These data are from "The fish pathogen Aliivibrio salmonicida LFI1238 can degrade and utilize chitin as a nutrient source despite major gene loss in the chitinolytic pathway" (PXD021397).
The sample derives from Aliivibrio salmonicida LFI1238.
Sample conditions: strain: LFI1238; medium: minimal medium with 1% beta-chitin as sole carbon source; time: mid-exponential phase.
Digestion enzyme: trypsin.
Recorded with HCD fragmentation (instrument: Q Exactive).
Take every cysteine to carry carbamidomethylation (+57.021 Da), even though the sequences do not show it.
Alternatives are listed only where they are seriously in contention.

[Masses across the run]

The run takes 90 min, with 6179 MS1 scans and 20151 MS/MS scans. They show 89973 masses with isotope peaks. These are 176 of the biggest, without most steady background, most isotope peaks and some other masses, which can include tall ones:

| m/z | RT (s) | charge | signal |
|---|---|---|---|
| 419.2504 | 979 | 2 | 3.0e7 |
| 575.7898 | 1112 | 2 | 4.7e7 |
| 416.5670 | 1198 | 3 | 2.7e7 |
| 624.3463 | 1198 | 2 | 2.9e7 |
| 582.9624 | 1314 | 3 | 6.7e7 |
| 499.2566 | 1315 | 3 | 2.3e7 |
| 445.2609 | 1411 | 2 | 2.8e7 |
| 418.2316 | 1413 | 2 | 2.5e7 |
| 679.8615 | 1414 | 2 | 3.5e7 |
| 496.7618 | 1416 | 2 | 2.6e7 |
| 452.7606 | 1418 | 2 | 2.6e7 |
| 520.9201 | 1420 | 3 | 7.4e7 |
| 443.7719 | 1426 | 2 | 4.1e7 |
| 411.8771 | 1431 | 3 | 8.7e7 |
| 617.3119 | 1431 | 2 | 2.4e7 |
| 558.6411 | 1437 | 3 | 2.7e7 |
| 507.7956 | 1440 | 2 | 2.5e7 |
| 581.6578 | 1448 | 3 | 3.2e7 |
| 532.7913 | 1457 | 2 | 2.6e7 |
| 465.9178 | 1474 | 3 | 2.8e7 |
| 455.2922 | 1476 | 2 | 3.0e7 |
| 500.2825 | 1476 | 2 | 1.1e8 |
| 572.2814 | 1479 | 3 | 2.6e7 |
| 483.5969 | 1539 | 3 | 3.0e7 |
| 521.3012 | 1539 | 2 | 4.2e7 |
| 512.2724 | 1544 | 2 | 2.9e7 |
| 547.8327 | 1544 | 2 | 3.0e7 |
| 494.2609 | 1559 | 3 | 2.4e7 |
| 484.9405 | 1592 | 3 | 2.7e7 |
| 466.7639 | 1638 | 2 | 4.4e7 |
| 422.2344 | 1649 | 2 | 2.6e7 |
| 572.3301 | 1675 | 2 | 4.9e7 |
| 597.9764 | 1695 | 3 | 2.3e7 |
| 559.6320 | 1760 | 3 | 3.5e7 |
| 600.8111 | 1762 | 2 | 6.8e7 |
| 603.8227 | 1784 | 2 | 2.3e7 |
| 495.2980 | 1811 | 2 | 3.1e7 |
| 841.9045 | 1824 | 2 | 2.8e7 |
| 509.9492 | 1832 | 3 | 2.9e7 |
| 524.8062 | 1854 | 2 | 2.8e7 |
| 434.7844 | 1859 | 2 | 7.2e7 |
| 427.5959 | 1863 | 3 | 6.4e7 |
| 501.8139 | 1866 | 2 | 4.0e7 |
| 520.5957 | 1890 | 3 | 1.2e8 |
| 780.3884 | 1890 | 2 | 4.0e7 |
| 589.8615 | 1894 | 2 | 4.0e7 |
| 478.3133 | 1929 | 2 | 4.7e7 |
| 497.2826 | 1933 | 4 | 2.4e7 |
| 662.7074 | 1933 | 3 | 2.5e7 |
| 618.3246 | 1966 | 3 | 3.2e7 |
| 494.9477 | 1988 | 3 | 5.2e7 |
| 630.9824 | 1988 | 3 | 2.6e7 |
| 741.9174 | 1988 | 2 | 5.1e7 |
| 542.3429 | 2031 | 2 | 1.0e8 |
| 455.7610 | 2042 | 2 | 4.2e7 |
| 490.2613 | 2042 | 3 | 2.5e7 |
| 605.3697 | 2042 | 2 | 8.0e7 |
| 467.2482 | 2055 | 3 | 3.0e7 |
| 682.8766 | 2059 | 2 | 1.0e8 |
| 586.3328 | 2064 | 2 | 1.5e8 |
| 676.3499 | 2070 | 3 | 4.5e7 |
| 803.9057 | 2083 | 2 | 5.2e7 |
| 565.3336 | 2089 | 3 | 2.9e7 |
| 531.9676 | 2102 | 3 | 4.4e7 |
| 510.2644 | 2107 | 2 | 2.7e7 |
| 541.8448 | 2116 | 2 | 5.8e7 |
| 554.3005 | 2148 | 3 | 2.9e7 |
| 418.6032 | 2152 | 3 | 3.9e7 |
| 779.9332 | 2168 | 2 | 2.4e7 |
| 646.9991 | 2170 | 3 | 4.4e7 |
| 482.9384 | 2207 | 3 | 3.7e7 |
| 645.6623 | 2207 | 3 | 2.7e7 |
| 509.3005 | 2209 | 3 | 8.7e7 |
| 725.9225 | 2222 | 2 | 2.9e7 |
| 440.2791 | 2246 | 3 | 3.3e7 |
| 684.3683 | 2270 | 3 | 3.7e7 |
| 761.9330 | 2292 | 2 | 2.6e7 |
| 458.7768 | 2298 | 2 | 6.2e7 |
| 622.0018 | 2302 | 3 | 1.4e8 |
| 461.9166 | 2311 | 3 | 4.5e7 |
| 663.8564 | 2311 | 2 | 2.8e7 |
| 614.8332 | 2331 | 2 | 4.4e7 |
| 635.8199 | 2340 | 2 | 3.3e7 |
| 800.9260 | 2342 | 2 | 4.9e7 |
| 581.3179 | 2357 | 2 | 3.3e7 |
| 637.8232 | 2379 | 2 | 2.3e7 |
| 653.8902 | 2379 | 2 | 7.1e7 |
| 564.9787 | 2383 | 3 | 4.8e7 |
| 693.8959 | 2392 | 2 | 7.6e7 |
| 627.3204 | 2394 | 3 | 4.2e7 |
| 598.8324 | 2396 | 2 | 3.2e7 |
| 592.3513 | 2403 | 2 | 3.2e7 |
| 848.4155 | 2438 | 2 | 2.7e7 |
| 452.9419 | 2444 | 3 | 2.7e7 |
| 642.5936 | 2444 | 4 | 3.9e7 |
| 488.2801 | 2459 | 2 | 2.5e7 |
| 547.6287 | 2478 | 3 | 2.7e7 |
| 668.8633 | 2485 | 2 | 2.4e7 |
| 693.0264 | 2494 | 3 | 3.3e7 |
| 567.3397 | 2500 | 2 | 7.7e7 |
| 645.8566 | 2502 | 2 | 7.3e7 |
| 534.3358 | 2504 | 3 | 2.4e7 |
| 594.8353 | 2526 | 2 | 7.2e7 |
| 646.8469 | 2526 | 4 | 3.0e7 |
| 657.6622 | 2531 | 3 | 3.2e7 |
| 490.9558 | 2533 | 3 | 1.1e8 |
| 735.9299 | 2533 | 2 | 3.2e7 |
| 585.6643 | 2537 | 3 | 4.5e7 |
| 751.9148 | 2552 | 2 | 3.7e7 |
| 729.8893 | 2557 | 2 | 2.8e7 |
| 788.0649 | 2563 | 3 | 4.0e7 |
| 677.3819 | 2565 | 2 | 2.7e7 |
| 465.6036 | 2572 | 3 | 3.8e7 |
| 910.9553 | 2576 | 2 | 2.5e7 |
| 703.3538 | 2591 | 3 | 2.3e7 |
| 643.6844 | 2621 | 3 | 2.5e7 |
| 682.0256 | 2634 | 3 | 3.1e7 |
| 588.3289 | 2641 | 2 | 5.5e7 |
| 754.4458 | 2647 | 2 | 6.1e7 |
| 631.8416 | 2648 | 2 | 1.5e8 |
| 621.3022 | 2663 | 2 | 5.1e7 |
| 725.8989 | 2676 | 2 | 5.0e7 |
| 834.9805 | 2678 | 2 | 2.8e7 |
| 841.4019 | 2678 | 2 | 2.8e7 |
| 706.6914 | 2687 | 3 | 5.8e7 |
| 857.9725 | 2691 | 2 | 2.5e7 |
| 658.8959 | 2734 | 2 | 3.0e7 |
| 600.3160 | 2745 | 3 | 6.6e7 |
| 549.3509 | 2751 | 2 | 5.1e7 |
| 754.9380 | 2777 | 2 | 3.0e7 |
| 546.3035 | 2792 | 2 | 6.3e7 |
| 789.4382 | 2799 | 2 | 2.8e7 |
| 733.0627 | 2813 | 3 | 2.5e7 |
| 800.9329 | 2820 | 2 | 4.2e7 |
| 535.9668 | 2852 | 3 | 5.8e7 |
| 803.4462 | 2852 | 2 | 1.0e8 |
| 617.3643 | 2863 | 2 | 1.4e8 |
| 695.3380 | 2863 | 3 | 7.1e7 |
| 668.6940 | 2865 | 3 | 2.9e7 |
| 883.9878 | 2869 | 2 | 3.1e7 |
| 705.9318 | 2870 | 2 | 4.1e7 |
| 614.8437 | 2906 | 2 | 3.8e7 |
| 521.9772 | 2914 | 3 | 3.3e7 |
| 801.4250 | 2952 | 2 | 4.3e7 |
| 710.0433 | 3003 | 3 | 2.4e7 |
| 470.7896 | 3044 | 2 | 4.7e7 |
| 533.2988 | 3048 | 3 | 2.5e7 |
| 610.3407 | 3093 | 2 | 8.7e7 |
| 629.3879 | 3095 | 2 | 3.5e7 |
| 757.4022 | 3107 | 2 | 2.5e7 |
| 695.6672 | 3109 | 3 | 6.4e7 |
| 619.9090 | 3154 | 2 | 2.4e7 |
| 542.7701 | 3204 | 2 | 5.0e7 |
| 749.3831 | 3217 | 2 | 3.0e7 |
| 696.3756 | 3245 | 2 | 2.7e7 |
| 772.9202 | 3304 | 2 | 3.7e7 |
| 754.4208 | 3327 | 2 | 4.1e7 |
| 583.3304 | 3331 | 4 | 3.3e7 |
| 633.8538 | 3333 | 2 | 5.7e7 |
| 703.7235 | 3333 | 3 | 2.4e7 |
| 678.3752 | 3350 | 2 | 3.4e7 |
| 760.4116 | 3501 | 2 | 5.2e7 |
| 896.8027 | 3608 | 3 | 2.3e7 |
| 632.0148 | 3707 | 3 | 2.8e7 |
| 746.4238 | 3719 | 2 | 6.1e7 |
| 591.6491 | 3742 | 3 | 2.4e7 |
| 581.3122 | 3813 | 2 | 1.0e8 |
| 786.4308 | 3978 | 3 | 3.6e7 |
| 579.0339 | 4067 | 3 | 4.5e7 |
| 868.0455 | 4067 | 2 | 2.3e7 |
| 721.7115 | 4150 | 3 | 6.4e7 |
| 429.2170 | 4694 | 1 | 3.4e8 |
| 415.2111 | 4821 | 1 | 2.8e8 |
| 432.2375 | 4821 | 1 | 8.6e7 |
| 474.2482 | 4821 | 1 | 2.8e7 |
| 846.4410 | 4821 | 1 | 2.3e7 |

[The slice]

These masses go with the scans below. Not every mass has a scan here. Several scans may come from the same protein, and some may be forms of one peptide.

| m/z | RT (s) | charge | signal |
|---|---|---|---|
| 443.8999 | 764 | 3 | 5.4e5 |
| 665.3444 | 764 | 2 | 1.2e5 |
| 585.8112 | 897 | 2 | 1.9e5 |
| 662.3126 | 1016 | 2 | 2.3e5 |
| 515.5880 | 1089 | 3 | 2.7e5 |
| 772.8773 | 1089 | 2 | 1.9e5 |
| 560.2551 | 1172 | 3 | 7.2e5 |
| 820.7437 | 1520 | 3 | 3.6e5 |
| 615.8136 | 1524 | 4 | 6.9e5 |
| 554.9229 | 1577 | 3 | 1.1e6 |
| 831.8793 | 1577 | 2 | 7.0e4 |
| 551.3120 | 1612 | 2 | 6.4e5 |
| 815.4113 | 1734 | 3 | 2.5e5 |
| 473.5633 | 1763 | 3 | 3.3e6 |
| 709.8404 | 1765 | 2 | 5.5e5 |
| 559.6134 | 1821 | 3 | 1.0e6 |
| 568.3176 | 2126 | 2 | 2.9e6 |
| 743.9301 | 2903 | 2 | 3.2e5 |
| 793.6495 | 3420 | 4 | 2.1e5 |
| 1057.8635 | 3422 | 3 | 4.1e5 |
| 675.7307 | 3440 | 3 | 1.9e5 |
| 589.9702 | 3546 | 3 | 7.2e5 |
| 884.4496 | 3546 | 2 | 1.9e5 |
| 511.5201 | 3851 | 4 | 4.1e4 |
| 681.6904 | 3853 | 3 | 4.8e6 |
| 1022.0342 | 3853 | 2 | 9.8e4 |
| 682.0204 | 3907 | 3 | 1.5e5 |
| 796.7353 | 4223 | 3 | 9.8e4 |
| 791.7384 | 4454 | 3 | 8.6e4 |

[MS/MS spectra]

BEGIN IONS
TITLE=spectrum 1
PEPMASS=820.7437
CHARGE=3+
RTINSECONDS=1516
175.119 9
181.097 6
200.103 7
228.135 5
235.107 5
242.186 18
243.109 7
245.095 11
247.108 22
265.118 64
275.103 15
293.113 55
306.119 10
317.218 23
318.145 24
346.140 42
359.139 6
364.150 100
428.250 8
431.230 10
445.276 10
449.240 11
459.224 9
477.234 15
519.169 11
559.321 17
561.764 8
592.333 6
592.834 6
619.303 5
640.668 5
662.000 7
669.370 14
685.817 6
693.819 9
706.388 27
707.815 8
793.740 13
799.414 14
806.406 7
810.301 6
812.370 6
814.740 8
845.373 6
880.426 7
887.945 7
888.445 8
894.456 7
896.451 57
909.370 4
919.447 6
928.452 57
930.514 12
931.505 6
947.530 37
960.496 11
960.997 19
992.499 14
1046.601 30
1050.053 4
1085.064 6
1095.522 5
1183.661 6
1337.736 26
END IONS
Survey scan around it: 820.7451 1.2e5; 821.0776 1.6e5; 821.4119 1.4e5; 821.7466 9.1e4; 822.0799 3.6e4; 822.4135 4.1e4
Leading candidate: EYAIKPM(ox)NCPGHVQIFNQGLK [firm, 99%]
Source protein: Threonine--tRNA ligase (thrS, B6EN34)
Assignments:
mz,ion
228.14,internal-VQ
235.11,internal-YA
242.19,y2-H2O
243.11,internal-NQ
245.10,internal-PM(ox)
265.12,a2
275.10,b2-H2O
293.11,b2
317.22,y3
346.14,b3-H2O
359.14,internal-PM(ox)N
364.15,b3
428.25,y4-NH3
445.28,y4
449.24,a4
459.22,b4-H2O
477.23,b4
519.17,internal-PM(ox)NC
559.32,y5
592.33,y10^2+
592.83,y10^2+ isotope
669.37,y12^2+
706.39,y6
707.82,b12^2+
799.41,precursor-CH4SO^3+
806.41,y14^2+
812.37,b14-H2O^2+
814.74,precursor-H2O^3+
896.45,y16-CH4SO^2+
928.45,y16^2+
947.53,y8
960.50,y17-CH4SO^2+
961.00,y17-CH4SO^2+ isotope
992.50,y17^2+
1046.60,y9
1183.66,y10
1337.74,y12

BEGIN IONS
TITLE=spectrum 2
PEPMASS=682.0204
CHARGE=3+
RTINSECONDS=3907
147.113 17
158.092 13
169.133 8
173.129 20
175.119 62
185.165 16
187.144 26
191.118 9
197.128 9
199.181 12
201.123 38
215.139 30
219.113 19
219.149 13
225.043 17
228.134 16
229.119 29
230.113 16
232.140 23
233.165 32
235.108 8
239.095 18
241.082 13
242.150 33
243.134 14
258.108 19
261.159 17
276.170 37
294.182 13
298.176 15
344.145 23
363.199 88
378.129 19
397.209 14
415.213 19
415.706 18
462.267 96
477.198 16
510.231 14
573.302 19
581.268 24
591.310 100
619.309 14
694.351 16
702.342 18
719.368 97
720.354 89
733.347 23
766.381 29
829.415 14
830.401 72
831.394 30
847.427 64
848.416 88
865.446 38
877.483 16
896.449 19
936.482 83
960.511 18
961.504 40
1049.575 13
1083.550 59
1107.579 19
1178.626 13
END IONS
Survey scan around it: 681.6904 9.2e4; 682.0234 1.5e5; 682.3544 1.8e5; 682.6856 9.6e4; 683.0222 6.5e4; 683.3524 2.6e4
Leading candidate: FKIDDFVAFLQQEVSTR with an M+1 precursor [good, 90%]
Source protein: Threonine--tRNA ligase (thrS, B6EN34)
Assignments:
mz,ion
158.09,y1-NH3
175.12,y1
191.12,internal-AF-CO
201.12,internal-ID-CO
219.11,internal-AF
229.12,internal-ID
230.11,internal-QE-CO
233.17,internal-FL-CO
242.15,internal-LQ
258.11,internal-QE
261.16,internal-FL
276.17,b2
344.15,internal-IDD
363.20,y3
378.13,internal-DDF
415.21,y7-H2O^2+
415.71,y7-NH3^2+
462.27,y4
477.20,internal-DDFV
573.30,y5-H2O
591.31,y5
619.31,b5
702.34,y6-NH3
719.37,y6
766.38,b6
829.42,y7-H2O
830.40,y7-NH3
847.43,y7
848.42,b7-NH3
865.45,b7
936.48,b8
960.51,y8
1083.55,b9
1107.58,y9
1178.63,y10

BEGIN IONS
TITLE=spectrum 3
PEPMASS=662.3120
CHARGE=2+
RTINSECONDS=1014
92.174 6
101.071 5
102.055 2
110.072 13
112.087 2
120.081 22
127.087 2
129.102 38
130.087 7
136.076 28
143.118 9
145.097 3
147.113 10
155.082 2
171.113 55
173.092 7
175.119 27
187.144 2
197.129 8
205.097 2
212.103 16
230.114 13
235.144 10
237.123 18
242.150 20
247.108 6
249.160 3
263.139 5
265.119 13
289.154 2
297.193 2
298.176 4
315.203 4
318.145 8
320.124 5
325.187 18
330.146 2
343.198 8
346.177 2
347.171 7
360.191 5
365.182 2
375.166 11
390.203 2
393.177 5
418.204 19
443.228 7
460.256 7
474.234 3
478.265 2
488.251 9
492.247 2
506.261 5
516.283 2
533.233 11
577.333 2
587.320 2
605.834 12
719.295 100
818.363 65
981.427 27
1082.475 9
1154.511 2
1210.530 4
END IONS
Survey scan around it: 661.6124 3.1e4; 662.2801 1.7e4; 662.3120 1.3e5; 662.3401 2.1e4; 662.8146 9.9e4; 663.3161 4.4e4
Leading candidate: LGATYVGEDNER [firm, 99%]
Source protein: Threonine--tRNA ligase (thrS, B6EN34)
Assignments:
mz,ion
102.06,immonium E
112.09,immonium R-NH3
136.08,immonium Y
143.12,a2
145.10,internal-AT-CO
155.08,internal-AT-H2O
171.11,b2
173.09,internal-AT
175.12,y1
212.10,internal-GAT-H2O
230.11,internal-GAT
235.14,internal-YV-CO
237.12,internal-TY-CO
242.15,b3
247.11,internal-TY-H2O
263.14,internal-YV
265.12,internal-TY
315.20,a4
325.19,b4-H2O
343.20,b4
393.18,internal-GATY
418.20,y3
478.27,a5
488.25,b5-H2O
506.26,b5
533.23,y4
587.32,b6-H2O
719.30,y6
818.36,y7
981.43,y8
1082.48,y9
1210.53,y11

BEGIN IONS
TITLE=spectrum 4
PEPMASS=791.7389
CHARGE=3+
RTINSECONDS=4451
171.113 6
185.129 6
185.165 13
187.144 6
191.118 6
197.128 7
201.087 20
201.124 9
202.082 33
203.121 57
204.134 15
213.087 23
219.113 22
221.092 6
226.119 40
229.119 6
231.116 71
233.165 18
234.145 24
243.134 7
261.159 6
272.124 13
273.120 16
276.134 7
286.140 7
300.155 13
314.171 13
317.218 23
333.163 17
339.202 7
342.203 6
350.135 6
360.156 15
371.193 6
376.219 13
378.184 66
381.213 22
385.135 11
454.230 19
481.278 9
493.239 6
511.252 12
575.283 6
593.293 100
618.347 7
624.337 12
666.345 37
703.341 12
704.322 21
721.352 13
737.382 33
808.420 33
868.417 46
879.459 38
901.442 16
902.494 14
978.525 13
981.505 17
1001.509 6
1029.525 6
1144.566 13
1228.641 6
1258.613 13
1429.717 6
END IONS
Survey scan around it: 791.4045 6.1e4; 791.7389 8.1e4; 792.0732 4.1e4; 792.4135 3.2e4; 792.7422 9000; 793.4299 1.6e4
Leading candidate: MVFLPGALDGLNYLFQPDFSK with an M+1 precursor [firm, 99%]
Source protein: Transporter (VSAL_I2254, B6EJ13)
Assignments:
mz,ion
171.11,internal-GL
185.13,internal-AL
201.12,internal-LD-CO
203.12,a2
213.09,internal-PD
226.12,internal-QP
229.12,internal-LD
231.12,b2
233.17,internal-FL-CO
234.15,y2
261.16,internal-FL
276.13,internal-FQ
286.14,internal-LDG
300.16,internal-ALD
339.20,internal-LPGA
350.14,internal-DFS
360.16,internal-PDF
378.18,b3
381.21,y3
454.23,internal-PGALD
511.25,internal-PGALDG
575.28,y5-H2O
593.29,y5
703.34,y6-H2O
704.32,y6-NH3
721.35,y6
868.42,y7
981.51,y8
1001.51,b10
1144.57,y9
1228.64,b12
1258.61,y10

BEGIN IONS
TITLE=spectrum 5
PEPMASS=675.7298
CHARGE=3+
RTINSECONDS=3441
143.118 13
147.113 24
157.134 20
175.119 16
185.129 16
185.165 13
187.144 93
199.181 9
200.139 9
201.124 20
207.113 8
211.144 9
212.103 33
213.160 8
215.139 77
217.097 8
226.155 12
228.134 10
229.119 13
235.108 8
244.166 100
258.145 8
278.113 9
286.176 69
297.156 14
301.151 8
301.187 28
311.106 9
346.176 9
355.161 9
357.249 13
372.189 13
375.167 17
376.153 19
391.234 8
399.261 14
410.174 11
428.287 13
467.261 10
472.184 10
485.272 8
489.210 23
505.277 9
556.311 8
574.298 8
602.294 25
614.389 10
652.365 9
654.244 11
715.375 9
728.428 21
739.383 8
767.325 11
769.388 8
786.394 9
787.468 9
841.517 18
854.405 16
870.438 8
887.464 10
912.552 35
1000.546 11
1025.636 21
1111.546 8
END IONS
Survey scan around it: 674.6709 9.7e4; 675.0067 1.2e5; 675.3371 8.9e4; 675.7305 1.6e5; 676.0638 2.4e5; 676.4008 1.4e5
Leading candidate: TLALPNYNLIALNSVALPK [firm, 99%]
Source protein: Lipoprotein (VSAL_I0274, B6EPH9)
Assignments:
mz,ion
147.11,y1
157.13,internal-LA-CO
185.13,internal-LA
187.14,a2
200.14,internal-NL-CO
211.14,internal-LP
212.10,internal-PN
215.14,b2
226.16,y2-H2O
228.13,internal-NL
244.17,y2
258.15,internal-SVA
278.11,internal-NY
286.18,b3
301.15,internal-NSV
357.25,y3
372.19,internal-NSVA
375.17,internal-PNY
399.26,b4
428.29,y4
489.21,internal-PNYN
602.29,internal-PNYNL
614.39,y6
715.38,internal-PNYNLI
728.43,y7
841.52,y8
870.44,b8-NH3
887.46,b8
912.55,y9
1000.55,b9
1025.64,y10
Probable co-eluting peptide: M(ox)YVDEIFSGLDYANFPK [z=3] - b2 311.11, y3 391.23, b3 410.17, y4 505.28, b5 654.24, y6 739.38, b6 767.33, y7 854.41, y10 1111.55

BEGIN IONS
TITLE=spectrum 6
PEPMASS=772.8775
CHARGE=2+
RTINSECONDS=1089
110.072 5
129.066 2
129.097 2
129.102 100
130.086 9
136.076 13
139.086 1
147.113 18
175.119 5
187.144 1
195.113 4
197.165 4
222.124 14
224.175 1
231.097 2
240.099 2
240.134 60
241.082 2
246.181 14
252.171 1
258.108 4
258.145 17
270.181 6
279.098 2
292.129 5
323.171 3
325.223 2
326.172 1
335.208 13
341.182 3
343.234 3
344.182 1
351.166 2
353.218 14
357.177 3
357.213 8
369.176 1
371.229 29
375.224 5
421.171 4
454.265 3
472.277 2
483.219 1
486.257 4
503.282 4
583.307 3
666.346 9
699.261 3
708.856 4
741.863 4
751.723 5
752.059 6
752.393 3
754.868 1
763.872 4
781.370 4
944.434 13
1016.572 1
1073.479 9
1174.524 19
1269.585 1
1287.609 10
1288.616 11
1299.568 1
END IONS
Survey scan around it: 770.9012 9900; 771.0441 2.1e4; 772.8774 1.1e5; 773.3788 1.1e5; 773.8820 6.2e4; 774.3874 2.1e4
Leading candidate: EKLTEYDYQEVK [firm, 99%]
Source protein: Threonine--tRNA ligase (thrS, B6EN34)
Assignments:
mz,ion
129.10,y1-H2O
130.09,y1-NH3
136.08,immonium Y
147.11,y1
231.10,internal-TE
240.10,internal-QE-H2O
240.13,b2-H2O
246.18,y2
258.11,internal-QE
258.15,b2
279.10,internal-YD
292.13,internal-YQ
326.17,internal-LTE-H2O
343.23,a3
344.18,internal-LTE
353.22,b3-H2O
357.18,internal-QEV
357.21,y3-H2O
371.23,b3
375.22,y3
421.17,internal-YQE
454.27,b4-H2O
472.28,b4
486.26,y4-NH3
503.28,y4
583.31,b5-H2O
666.35,y5
763.87,precursor-H2O^2+
781.37,y6
944.43,y7
1073.48,y8
1174.52,y9
1287.61,y10
1288.62,y10 isotope
1299.57,b10

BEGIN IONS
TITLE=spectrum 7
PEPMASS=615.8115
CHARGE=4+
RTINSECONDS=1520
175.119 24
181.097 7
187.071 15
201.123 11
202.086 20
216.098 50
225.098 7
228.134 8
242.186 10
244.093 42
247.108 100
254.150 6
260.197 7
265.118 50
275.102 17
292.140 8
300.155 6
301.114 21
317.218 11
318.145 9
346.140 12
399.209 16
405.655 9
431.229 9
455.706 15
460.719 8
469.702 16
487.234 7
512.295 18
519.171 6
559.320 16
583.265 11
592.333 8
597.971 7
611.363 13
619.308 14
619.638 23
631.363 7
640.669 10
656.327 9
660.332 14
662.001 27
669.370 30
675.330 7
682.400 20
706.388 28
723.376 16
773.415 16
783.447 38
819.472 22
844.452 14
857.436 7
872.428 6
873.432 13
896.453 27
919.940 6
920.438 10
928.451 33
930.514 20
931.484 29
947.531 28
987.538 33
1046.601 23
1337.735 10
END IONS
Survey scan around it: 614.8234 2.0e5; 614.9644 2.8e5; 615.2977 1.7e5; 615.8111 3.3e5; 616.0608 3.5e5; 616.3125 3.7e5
The same neutral mass as scan 1, at another charge and at about the same time. Recurring here: that scan's y5, y6, y8, y9, y10^2+, y12, y12^2+ and y16^2+.
Leading candidate: EYAIKPM(ox)NCPGHVQIFNQGLK [firm, 99%]
Source protein: Threonine--tRNA ligase (thrS, B6EN34)
Assignments:
mz,ion
242.19,y2-H2O
260.20,y2
265.12,a2
275.10,b2-H2O
292.14,internal-PGH
317.22,y3
346.14,b3-H2O
487.23,internal-KPM(ox)N
519.17,internal-PM(ox)NC
559.32,y5
592.33,y10^2+
619.31,y16^3+
619.64,y16^3+ isotope
662.00,y17^3+
669.37,y12^2+
706.39,y6
723.38,y19^3+
819.47,y7
896.45,y16-CH4SO^2+
919.94,y16-NH3^2+
920.44,y16-NH3^2+ isotope
928.45,y16^2+
947.53,y8
1046.60,y9
1337.74,y12

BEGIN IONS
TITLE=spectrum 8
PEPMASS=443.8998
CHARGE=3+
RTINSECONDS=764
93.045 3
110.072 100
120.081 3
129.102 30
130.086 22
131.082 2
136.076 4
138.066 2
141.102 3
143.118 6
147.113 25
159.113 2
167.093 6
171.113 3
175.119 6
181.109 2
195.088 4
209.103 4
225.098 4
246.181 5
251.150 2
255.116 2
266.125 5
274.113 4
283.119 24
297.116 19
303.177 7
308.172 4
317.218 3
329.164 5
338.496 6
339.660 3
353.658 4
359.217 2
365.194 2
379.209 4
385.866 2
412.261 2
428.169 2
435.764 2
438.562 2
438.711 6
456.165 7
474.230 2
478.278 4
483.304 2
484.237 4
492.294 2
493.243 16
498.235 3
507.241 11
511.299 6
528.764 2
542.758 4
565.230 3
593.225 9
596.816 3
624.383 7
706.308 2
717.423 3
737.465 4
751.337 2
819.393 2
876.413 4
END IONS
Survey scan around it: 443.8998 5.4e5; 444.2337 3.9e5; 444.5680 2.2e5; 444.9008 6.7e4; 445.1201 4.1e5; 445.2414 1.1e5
Leading candidate: HSCAHLLGHAVK [firm, 99%]
Source protein: Threonine--tRNA ligase (thrS, B6EN34)
Assignments:
mz,ion
110.07,immonium H
129.10,y1-H2O
130.09,y1-NH3
143.12,internal-LG-CO
147.11,y1
159.11,y3^2+
167.09,internal-GH-CO
171.11,internal-LG
181.11,internal-AH-CO
195.09,internal-GH
209.10,internal-AH
225.10,b2
246.18,y2
251.15,internal-HL
266.13,internal-GHA
297.12,b5^2+
308.17,internal-LGH
317.22,y3
353.66,b6^2+
365.19,internal-GHAV
379.21,internal-LGHA
428.17,a4
438.71,b8^2+
456.17,b4
498.24,b9-H2O^2+
507.24,b9^2+
511.30,y5
542.76,b10^2+
565.23,a5
593.23,b5
596.82,y11^2+
624.38,y6
706.31,b6
737.47,y7
819.39,b7
876.41,b8

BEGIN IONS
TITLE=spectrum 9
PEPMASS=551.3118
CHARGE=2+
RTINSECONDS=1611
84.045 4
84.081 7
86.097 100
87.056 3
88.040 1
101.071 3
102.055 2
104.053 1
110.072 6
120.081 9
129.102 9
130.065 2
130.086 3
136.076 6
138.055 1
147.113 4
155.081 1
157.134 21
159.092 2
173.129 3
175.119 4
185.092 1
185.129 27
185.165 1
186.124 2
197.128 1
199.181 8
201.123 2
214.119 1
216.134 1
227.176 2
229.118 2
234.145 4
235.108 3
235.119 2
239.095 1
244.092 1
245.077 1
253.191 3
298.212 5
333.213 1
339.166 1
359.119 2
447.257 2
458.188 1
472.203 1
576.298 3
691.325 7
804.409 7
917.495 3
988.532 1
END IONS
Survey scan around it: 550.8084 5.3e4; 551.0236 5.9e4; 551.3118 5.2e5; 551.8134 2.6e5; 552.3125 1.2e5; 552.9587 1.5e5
Leading candidate: IAILDENVSK [firm, 99%]
Source protein: Threonine--tRNA ligase (thrS, B6EN34)
Assignments:
mz,ion
84.05,immonium E-H2O
84.08,immonium K-NH3
86.10,immonium L/I
87.06,immonium N
88.04,immonium D
102.06,immonium E
129.10,y1-H2O
130.09,y1-NH3
147.11,y1
157.13,a2
185.13,b2
186.12,internal-NV-CO
199.18,internal-IL-CO
201.12,internal-LD-CO
214.12,internal-NV
216.13,y2-H2O
227.18,internal-IL
229.12,internal-LD
234.15,y2
244.09,internal-EN
245.08,internal-DE
298.21,b3
333.21,y3
359.12,internal-DEN
447.26,y4
458.19,internal-DENV
472.20,internal-LDEN
576.30,y5
691.33,y6
804.41,y7
917.50,y8
988.53,y9

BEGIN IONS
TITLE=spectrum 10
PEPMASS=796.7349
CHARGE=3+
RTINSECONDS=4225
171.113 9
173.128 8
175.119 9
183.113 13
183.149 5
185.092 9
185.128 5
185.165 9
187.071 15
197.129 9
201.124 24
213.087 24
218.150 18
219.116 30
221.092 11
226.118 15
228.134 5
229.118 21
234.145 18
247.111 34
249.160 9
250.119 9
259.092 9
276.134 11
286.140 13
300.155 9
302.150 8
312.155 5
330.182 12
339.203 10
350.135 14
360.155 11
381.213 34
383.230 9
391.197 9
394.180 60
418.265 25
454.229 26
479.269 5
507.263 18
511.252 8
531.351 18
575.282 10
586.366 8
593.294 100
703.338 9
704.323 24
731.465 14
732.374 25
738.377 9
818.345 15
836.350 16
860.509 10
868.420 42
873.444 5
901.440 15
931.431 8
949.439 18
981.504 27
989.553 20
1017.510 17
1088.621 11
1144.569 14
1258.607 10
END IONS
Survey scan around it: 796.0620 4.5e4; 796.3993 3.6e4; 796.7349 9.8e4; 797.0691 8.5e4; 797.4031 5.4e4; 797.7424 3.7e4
Leading candidate: M(ox)VFLPGALDGLNYLFQPDFSK [firm, 99%]
Source protein: Transporter (VSAL_I2254, B6EJ13)
Assignments:
mz,ion
171.11,internal-GL
183.11,b2-CH4SO
185.09,internal-PD-CO
185.13,internal-AL
201.12,internal-LD-CO
213.09,internal-PD
219.12,a2
226.12,internal-QP
228.13,internal-LN
229.12,internal-LD
234.15,y2
247.11,b2
276.13,internal-FQ
286.14,internal-LDG
300.16,internal-ALD
330.18,b3-CH4SO
339.20,internal-LPGA
350.14,internal-DFS
360.16,internal-PDF
381.21,y3
391.20,internal-LNY
394.18,b3
454.23,internal-PGALD
479.27,a4
507.26,b4
511.25,internal-PGALDG
575.28,y5-H2O
593.29,y5
703.34,y6-H2O
704.32,y6-NH3
732.37,b7
868.42,y7
981.50,y8
1017.51,b10
1144.57,y9
1258.61,y10

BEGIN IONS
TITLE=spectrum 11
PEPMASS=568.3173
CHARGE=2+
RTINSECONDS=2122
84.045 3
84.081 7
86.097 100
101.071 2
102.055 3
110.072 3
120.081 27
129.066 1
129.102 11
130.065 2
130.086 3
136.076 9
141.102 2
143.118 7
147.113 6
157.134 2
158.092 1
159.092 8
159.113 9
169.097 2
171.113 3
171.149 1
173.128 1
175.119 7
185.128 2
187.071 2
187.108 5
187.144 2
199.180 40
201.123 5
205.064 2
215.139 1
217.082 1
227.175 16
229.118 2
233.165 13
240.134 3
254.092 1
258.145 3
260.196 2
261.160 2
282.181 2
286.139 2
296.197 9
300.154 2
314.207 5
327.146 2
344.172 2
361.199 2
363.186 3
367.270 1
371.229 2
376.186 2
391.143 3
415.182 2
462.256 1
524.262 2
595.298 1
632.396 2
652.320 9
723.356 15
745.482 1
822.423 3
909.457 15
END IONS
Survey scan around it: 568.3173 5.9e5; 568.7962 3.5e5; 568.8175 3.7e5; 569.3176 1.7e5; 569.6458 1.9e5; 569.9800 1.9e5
Leading candidate: ILSVAGAYWR [firm, 99%]
Source protein: Threonine--tRNA ligase (thrS, B6EN34)
Assignments:
mz,ion
86.10,immonium L/I
101.07,internal-AG-CO
129.07,internal-AG
136.08,immonium Y
143.12,internal-VA-CO
158.09,y1-NH3
159.09,immonium W
159.11,internal-SV-CO
169.10,internal-SV-H2O
171.11,internal-VA
173.13,internal-LS-CO
175.12,y1
187.11,internal-SV
199.18,a2
201.12,internal-LS
227.18,b2
240.13,internal-SVA-H2O
258.15,internal-SVA
296.20,b3-H2O
314.21,b3
344.17,y2-NH3
361.20,y2
371.23,internal-LSVA
524.26,y3
595.30,y4
652.32,y5
723.36,y6
822.42,y7
909.46,y8

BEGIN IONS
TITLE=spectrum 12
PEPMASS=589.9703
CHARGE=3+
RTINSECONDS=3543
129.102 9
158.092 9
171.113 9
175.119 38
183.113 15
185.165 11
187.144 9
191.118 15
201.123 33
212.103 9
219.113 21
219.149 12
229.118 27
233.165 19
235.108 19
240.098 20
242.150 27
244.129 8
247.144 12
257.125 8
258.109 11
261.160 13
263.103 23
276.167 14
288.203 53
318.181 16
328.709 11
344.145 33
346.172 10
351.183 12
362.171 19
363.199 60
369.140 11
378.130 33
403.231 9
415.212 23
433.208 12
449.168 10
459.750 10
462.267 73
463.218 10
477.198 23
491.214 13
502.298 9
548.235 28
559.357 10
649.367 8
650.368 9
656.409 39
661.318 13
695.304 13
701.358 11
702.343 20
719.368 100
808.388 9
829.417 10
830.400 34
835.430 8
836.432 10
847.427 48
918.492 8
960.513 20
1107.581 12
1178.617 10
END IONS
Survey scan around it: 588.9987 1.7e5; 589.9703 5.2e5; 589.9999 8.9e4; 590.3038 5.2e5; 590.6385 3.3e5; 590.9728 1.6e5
Leading candidate: IDDFVAFLQQEVSTR [firm, 99%]
Source protein: Threonine--tRNA ligase (thrS, B6EN34)
Assignments:
mz,ion
158.09,y1-NH3
171.11,internal-VA
175.12,y1
191.12,internal-AF-CO
201.12,a2
219.11,internal-AF
219.15,internal-FV-CO
229.12,b2
233.17,internal-FL-CO
235.11,internal-DF-CO
240.10,internal-QE-H2O
242.15,internal-LQ
247.14,internal-FV
257.13,internal-QQ
258.11,internal-QE
261.16,internal-FL
263.10,internal-DF
276.17,y2
318.18,internal-FVA
344.15,b3
346.17,y3-NH3
351.18,y6-H2O^2+
362.17,internal-DFV
363.20,y3
378.13,internal-DDF
415.21,y7-H2O^2+
433.21,internal-DFVA
462.27,y4
463.22,a4
477.20,internal-DDFV
491.21,b4
661.32,b6
701.36,y6-H2O
702.34,y6-NH3
719.37,y6
808.39,b7
829.42,y7-H2O
830.40,y7-NH3
847.43,y7
960.51,y8
1107.58,y9
1178.62,y10

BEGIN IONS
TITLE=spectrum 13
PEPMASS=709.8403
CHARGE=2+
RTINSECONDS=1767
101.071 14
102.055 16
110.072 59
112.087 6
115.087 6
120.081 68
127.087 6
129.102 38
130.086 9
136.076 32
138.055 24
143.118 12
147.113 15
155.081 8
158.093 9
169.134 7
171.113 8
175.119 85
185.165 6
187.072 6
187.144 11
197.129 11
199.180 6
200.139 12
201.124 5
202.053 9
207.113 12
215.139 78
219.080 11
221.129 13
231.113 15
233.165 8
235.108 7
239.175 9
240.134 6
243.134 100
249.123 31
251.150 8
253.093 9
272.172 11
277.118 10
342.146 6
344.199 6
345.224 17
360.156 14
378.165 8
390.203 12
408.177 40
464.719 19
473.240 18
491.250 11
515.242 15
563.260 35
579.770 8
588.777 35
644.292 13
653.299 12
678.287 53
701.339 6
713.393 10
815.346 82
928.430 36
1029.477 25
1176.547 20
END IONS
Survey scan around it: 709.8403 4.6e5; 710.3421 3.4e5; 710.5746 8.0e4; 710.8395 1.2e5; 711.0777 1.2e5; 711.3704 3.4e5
Leading candidate: IEFTLHDCLDR [firm, 99%]
Source protein: Threonine--tRNA ligase (thrS, B6EN34)
Assignments:
mz,ion
102.06,immonium E
110.07,immonium H
112.09,immonium R-NH3
120.08,immonium F
158.09,y1-NH3
175.12,y1
215.14,a2
221.13,internal-FT-CO
231.11,internal-FT-H2O
243.13,b2
249.12,internal-FT
251.15,internal-LH
253.09,internal-HD
277.12,internal-EF
360.16,internal-EFT-H2O
378.17,internal-EFT
390.20,b3
408.18,y6^2+
464.72,y7^2+
473.24,b4-H2O
491.25,b4
515.24,y8^2+
563.26,y4
579.77,y9-H2O^2+
588.78,y9^2+
644.29,y10-H2O^2+
653.30,y10^2+
678.29,y5
815.35,y6
928.43,y7
1029.48,y8
1176.55,y9

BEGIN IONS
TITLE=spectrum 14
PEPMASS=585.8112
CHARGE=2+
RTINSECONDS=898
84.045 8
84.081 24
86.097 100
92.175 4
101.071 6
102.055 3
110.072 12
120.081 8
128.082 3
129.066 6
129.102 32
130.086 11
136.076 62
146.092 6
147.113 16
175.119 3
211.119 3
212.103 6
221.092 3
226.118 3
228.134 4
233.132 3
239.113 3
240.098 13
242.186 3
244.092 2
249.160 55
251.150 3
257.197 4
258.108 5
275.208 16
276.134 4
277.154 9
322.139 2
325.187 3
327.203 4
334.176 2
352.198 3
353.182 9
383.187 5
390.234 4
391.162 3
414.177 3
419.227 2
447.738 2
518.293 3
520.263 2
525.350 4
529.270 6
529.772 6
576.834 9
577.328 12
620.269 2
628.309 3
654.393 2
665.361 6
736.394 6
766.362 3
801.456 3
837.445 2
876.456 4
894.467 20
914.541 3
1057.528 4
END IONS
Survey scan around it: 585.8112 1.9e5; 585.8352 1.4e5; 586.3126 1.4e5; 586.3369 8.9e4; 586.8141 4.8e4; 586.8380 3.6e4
Leading candidate: IYGTAFQDKK [firm, 99%]
Source protein: Threonine--tRNA ligase (thrS, B6EN34)
Assignments:
mz,ion
84.05,immonium Q-NH3
84.08,immonium K-NH3
86.10,immonium L/I
101.07,immonium Q
120.08,immonium F
129.10,y1-H2O
130.09,y1-NH3
136.08,immonium Y
147.11,y1
221.09,internal-YG
244.09,internal-QD
249.16,a2
257.20,y2-H2O
275.21,y2
276.13,internal-FQ
277.15,b2
322.14,internal-YGT
334.18,b3
390.23,y3
391.16,internal-FQD
419.23,y7^2+
447.74,y8^2+
518.29,y4
520.26,y9-H2O^2+
529.27,y9^2+
529.77,y9^2+ isotope
665.36,y5
736.39,y6
837.45,y7
876.46,y8-H2O
894.47,y8
1057.53,y9

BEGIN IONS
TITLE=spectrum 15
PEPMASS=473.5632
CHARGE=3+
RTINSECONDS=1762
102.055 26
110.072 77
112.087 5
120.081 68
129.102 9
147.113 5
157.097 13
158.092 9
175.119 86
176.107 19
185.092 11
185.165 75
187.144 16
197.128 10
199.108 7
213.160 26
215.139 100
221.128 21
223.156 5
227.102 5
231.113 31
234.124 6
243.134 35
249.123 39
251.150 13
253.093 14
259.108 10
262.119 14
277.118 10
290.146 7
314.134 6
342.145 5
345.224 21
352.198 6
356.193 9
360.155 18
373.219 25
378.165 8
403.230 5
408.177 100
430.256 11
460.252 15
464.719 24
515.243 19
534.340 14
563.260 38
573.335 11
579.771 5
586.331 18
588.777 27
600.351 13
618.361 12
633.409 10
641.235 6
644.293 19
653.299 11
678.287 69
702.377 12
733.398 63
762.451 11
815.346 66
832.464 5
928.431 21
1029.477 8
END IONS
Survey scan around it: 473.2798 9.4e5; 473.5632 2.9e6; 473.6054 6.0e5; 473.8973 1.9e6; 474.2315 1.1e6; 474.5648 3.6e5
The same neutral mass as scan 13, in a different charge state and at about the same time. Recurring here: that scan's y6, y6^2+, y7, y7^2+, y8, y8^2+, y9^2+ and y10^2+.
Leading candidate: IEFTLHDCLDR [firm, 99%]
Source protein: Threonine--tRNA ligase (thrS, B6EN34)
Assignments:
mz,ion
102.06,immonium E
110.07,immonium H
112.09,immonium R-NH3
120.08,immonium F
158.09,y1-NH3
175.12,y1
215.14,a2
221.13,internal-FT-CO
223.16,internal-LH-CO
231.11,internal-FT-H2O
243.13,b2
249.12,internal-FT
251.15,internal-LH
253.09,internal-HD
259.11,internal-EF-H2O
277.12,internal-EF
290.15,y2
352.20,internal-TLH
360.16,internal-EFT-H2O
378.17,internal-EFT
403.23,y3
408.18,y6^2+
464.72,y7^2+
515.24,y8^2+
563.26,y4
579.77,y9-H2O^2+
588.78,y9^2+
644.29,y10-H2O^2+
653.30,y10^2+
678.29,y5
815.35,y6
928.43,y7
1029.48,y8

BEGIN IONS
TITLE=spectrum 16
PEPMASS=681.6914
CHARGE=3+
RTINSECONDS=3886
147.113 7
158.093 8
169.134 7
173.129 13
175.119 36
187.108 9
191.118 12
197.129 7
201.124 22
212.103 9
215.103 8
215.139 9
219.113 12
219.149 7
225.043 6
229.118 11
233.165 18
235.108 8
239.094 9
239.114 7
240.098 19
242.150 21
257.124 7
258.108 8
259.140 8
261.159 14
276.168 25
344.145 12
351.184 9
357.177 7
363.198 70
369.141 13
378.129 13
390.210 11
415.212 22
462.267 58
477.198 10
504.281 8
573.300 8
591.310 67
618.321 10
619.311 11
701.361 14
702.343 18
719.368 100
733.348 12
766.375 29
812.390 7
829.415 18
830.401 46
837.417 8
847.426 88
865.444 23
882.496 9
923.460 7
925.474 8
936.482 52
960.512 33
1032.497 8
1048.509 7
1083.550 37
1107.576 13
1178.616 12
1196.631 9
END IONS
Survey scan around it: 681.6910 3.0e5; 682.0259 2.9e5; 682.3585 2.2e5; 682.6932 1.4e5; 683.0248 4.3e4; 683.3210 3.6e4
Compared with scan 12, the neutral mass is about 275.16 Da heavier. The peaks in common include that scan's y1, y3, y4, y6, y7, y8, y9 and y10. Moved by the same mass: that scan's b2 to 504.28 (b4 here), b3 to 619.31 (b5 here), b4 to 766.38 (b6 here), b6 to 936.48 (b8 here), b7 to 1083.55 (b9 here).
Leading candidate: FKIDDFVAFLQQEVSTR [firm, 99%]
Source protein: Threonine--tRNA ligase (thrS, B6EN34)
Assignments:
mz,ion
158.09,y1-NH3
175.12,y1
187.11,internal-VS
191.12,internal-AF-CO
201.12,internal-ID-CO
219.11,internal-AF
229.12,internal-ID
233.17,internal-FL-CO
240.10,internal-QE-H2O
242.15,internal-LQ
257.12,internal-QQ
258.11,internal-QE
261.16,internal-FL
276.17,b2
344.15,internal-IDD
351.18,y6-H2O^2+
357.18,internal-QEV
363.20,y3
378.13,internal-DDF
415.21,y7-H2O^2+
462.27,y4
477.20,internal-DDFV
504.28,b4
573.30,y5-H2O
591.31,y5
619.31,b5
701.36,y6-H2O
702.34,y6-NH3
719.37,y6
766.38,b6
829.42,y7-H2O
830.40,y7-NH3
847.43,y7
865.44,b7
936.48,b8
960.51,y8
1083.55,b9
1107.58,y9
1178.62,y10
1196.63,b10

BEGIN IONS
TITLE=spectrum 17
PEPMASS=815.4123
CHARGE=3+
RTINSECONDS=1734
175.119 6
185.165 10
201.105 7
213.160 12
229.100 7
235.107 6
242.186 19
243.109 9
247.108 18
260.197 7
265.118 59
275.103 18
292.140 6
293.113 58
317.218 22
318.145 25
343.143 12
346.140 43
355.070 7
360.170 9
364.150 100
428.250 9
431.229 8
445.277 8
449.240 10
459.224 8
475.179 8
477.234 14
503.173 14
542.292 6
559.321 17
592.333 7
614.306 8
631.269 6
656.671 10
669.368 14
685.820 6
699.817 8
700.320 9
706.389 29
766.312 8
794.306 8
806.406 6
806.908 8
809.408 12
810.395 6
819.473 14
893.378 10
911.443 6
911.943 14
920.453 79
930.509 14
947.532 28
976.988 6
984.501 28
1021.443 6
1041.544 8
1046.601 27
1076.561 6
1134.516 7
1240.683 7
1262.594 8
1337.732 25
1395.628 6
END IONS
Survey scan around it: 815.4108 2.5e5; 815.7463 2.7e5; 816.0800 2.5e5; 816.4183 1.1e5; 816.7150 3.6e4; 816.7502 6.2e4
Against scan 1, this peptide measures about 15.99 Da lighter. Shared peaks include scan 1's y5, y6, y8, y9, y10^2+, y12, y12^2+ and y14^2+. Moved by the same mass, divided by the ion's charge: scan 1's b12^2+ to 699.82, y16^2+ to 920.45, y17^2+ to 984.50.
Leading candidate: EYAIKPMNCPGHVQIFNQGLK [firm, 99%]
Source protein: Threonine--tRNA ligase (thrS, B6EN34)
Assignments:
mz,ion
201.11,internal-PM-CO
229.10,internal-PM
235.11,internal-YA
242.19,y2-H2O
243.11,internal-NQ
260.20,y2
265.12,a2
275.10,b2-H2O
292.14,internal-PGH
293.11,b2
317.22,y3
343.14,internal-PMN
346.14,b3-H2O
364.15,b3
428.25,y4-NH3
445.28,y4
449.24,a4
459.22,b4-H2O
477.23,b4
503.17,internal-PMNC
542.29,y5-NH3
559.32,y5
592.33,y10^2+
669.37,y12^2+
699.82,b12^2+
700.32,b12^2+ isotope
706.39,y6
806.41,y14^2+
806.91,y14^2+ isotope
809.41,precursor-H2O^3+
819.47,y7
911.94,y16-NH3^2+
920.45,y16^2+
930.51,y8-NH3
947.53,y8
984.50,y17^2+
1046.60,y9
1076.56,y19^2+
1240.68,y11
1337.73,y12

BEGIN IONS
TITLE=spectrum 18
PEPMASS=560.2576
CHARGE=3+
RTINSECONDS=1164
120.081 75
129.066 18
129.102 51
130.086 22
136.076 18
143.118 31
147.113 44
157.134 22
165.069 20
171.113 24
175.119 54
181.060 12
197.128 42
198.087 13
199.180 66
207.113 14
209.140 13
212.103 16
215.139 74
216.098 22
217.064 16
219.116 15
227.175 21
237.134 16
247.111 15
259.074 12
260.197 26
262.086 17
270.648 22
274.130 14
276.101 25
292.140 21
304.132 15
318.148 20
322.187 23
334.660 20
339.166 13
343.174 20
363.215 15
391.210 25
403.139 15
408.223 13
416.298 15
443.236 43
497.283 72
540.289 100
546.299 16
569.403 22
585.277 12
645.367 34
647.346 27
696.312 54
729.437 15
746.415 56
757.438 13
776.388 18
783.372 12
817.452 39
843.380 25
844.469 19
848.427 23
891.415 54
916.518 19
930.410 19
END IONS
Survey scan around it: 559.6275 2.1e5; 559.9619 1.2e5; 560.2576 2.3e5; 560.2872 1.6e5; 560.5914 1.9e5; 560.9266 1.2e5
Leading candidate: GPHVPNM(ox)SFCQNFK [good, 90%]
Source protein: Threonine--tRNA ligase (thrS, B6EN34)
Assignments:
mz,ion
120.08,immonium F
129.10,y1-H2O
130.09,y1-NH3
147.11,y1
274.13,b3-H2O
292.14,b3
363.22,a4
391.21,b4
408.22,y3
585.28,b6-NH3
696.31,y5
843.38,y6
930.41,y7
Probable co-eluting peptide: EINTGVM(ox)VATGGDLKR [z=3] - y1 175.12, y3 416.30, y6 645.37, y7 746.42, y8 817.45, y9 916.52

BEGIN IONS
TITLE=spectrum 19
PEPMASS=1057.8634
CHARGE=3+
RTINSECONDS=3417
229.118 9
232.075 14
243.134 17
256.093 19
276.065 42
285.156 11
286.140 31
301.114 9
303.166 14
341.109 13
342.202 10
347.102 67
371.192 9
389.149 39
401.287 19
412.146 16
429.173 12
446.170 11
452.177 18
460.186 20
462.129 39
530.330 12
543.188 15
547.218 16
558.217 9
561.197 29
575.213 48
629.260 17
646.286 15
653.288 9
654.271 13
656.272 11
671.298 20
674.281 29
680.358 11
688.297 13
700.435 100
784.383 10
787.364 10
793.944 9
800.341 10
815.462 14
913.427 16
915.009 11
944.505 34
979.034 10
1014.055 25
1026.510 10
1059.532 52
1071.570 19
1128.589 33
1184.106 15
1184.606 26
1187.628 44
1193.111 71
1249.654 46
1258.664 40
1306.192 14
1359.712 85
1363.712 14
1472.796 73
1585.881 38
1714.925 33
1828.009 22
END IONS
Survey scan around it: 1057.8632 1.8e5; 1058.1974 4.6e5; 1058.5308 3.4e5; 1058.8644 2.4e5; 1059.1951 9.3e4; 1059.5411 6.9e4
Leading candidate: VDACDLIENDAQLEIITAKDEDGLEIIR [firm, 99%]
Source protein: Threonine--tRNA ligase (thrS, B6EN34)
Assignments:
mz,ion
229.12,internal-DL
232.08,internal-AC
243.13,internal-IE
276.07,internal-CD
286.14,b3
301.11,internal-NDA
342.20,internal-DLI
347.10,internal-DAC
371.19,internal-QLE
389.15,internal-CDL
401.29,y3
429.17,internal-NDAQ
446.17,b4
460.19,internal-ACDL
462.13,internal-DACD
530.33,y4
543.19,b5-H2O
561.20,b5
646.29,a6
656.27,b6-H2O
674.28,b6
680.36,y12^2+
700.44,y6
787.36,b7
815.46,y7
944.51,y8
1014.06,y18^2+
1059.53,y9
1071.57,y19^2+
1128.59,y20^2+
1184.11,y21-H2O^2+
1184.61,y21-NH3^2+
1187.63,y10
1193.11,y21^2+
1249.65,y22^2+
1258.66,y11
1306.19,y23^2+
1359.71,y12
1363.71,y24^2+
1472.80,y13
1585.88,y14
1714.93,y15
1828.01,y16

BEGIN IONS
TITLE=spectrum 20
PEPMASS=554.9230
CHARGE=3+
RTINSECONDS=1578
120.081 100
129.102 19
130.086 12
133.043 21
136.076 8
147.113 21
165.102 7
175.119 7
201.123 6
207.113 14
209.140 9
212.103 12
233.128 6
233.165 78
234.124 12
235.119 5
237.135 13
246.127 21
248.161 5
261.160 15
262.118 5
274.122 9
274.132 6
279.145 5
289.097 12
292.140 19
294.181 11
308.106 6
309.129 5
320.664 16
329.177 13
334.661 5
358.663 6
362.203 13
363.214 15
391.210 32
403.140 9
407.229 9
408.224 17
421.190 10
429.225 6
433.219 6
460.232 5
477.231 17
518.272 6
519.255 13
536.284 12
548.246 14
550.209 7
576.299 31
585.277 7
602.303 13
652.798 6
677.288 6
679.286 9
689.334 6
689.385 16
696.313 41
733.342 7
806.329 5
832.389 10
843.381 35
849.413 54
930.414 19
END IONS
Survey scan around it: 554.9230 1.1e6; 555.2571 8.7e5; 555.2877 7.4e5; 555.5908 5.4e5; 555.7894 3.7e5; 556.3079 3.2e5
Compared with scan 18, this peptide measures about 16.00 Da lighter. The peaks in common include scan 18's b3, b4, y1, y3, y5, y6 and y7.
Leading candidate: GPHVPNMSFCQNFK [firm, 99%]
Source protein: Threonine--tRNA ligase (thrS, B6EN34)
Assignments:
mz,ion
120.08,immonium F
129.10,y1-H2O
130.09,y1-NH3
133.04,immonium C(cam)
147.11,y1
274.13,b3-H2O
292.14,b3
294.18,y2
358.66,b7-NH3^2+
363.21,a4
391.21,b4
403.14,internal-CQN
408.22,y3
518.27,y4-H2O
519.26,y4-NH3
536.28,y4
550.21,internal-FCQN
585.28,b6-NH3
602.30,b6
679.29,y5-NH3
696.31,y5
733.34,b7
843.38,y6
930.41,y7
Probable co-eluting peptide: RFEDEEVQRDIEIM(ox)PYK [z=4] - y3 407.23, b3 433.22, b4 548.25, b5 677.29, b6 806.33

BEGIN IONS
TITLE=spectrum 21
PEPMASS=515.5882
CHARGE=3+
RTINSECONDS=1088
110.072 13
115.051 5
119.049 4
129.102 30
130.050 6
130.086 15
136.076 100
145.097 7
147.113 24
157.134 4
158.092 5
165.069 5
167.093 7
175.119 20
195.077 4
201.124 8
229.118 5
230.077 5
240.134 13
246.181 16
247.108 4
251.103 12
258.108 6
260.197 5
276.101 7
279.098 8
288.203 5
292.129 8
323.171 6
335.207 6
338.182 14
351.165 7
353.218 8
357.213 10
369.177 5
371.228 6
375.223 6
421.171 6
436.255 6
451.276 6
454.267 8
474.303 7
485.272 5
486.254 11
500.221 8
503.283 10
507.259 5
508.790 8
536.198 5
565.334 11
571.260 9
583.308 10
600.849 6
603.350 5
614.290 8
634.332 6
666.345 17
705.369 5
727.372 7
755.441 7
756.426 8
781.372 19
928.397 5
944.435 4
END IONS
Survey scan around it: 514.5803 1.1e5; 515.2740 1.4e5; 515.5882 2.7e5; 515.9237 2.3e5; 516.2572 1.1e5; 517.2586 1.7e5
Same neutral mass as scan 6, in a different charge state and at about the same time. The peaks in common include that scan's b3, y1, y2, y3, y4, y5, y6 and y7.
Leading candidate: EKLTEYDYQEVK [firm, 99%]
Source protein: Threonine--tRNA ligase (thrS, B6EN34)
Assignments:
mz,ion
129.10,y1-H2O
130.09,y1-NH3
136.08,immonium Y
147.11,y1
201.12,internal-EV-CO
229.12,internal-EV
240.13,b2-H2O
246.18,y2
251.10,internal-YD-CO
258.11,internal-QE
279.10,internal-YD
292.13,internal-YQ
353.22,b3-H2O
357.21,y3-H2O
371.23,b3
375.22,y3
421.17,internal-YQE
454.27,b4-H2O
485.27,y4-H2O
486.25,y4-NH3
503.28,y4
536.20,internal-DYQE
583.31,b5-H2O
666.35,y5
781.37,y6
944.44,y7

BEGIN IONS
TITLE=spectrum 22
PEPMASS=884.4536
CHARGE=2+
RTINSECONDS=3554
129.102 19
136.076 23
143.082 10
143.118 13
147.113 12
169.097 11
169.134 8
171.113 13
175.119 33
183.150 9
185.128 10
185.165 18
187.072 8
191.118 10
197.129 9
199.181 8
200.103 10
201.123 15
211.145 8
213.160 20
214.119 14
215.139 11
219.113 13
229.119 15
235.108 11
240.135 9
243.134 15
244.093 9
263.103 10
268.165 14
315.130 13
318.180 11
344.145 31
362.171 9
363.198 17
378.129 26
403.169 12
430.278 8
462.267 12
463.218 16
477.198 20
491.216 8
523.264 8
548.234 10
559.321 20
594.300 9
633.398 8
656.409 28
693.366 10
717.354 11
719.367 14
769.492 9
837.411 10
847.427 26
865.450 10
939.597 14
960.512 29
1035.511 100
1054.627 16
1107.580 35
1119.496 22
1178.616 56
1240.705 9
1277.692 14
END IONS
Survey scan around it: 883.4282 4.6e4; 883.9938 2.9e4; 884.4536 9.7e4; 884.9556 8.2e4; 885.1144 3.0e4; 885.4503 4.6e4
The same neutral mass as scan 12, in a different charge state and at about the same time. Shared peaks include that scan's y1, y3, y4, y6, y7, y8, y9 and y10.
Leading candidate: IDDFVAFLQQEVSTR [firm, 99%]
Source protein: Threonine--tRNA ligase (thrS, B6EN34)
Assignments:
mz,ion
175.12,y1
201.12,a2
229.12,b2
318.18,internal-FVA
344.15,b3
362.17,internal-DFV
363.20,y3
378.13,internal-DDF
462.27,y4
463.22,a4
477.20,internal-DDFV
491.22,b4
719.37,y6
847.43,y7
960.51,y8
1107.58,y9
1178.62,y10
1277.69,y11
Probable co-eluting peptide: IVAQDWDGIIPSLLAR [z=2] - b2 213.16, y6 656.41, y7 769.49, y9 939.60, y10 1054.63, y11 1240.71

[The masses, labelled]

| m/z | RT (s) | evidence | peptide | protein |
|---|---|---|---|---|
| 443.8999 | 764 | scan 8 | HSCAHLLGHAVK | thrS |
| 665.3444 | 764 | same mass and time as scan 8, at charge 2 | HSCAHLLGHAVK | thrS |
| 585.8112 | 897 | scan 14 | IYGTAFQDKK | thrS |
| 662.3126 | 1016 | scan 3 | LGATYVGEDNER | thrS |
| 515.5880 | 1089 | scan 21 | EKLTEYDYQEVK | thrS |
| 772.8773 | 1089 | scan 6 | EKLTEYDYQEVK | thrS |
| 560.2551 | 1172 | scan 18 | GPHVPNM(ox)SFCQNFK | thrS |
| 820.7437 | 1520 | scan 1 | EYAIKPM(ox)NCPGHVQIFNQGLK | thrS |
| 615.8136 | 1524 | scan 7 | EYAIKPM(ox)NCPGHVQIFNQGLK | thrS |
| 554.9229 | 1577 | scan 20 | GPHVPNMSFCQNFK | thrS |
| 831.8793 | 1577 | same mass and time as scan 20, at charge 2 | GPHVPNMSFCQNFK | thrS |
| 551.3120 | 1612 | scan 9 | IAILDENVSK | thrS |
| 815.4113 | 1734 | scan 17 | EYAIKPMNCPGHVQIFNQGLK | thrS |
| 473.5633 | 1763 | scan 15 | IEFTLHDCLDR | thrS |
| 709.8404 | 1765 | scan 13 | IEFTLHDCLDR | thrS |
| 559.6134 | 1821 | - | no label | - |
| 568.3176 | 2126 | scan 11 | ILSVAGAYWR | thrS |
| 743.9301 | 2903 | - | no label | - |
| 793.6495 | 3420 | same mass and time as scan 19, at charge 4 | VDACDLIENDAQLEIITAKDEDGLEIIR | thrS |
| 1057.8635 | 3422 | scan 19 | VDACDLIENDAQLEIITAKDEDGLEIIR | thrS |
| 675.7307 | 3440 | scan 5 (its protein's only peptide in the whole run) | TLALPNYNLIALNSVALPK | Lipoprotein (B6EPH9) (rests on one peptide) |
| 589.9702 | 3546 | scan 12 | IDDFVAFLQQEVSTR | thrS |
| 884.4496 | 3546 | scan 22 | IDDFVAFLQQEVSTR | thrS |
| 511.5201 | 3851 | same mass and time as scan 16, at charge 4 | FKIDDFVAFLQQEVSTR | thrS |
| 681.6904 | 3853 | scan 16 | FKIDDFVAFLQQEVSTR | thrS |
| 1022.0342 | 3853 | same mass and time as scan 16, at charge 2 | FKIDDFVAFLQQEVSTR | thrS |
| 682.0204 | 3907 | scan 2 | FKIDDFVAFLQQEVSTR with an M+1 precursor | thrS |
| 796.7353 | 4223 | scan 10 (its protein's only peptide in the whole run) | M(ox)VFLPGALDGLNYLFQPDFSK | Transporter (B6EJ13) (rests on one peptide) |
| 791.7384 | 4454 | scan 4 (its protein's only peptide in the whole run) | MVFLPGALDGLNYLFQPDFSK with an M+1 precursor | Transporter (B6EJ13) (rests on one peptide) |

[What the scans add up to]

- Scans 1, 2, 3, 6, 7, 8, 9, 11, 12, 13, 14, 15, 16, 17, 18, 19, 20, 21 and 22: 12 peptides of Threonine--tRNA ligase (thrS, B6EN34). These scans cover residues 45-84, 157-166, 184-207, 218-227, 283-294, 326-346, 466-476, 493-504 and 619-635 of its 642 residues.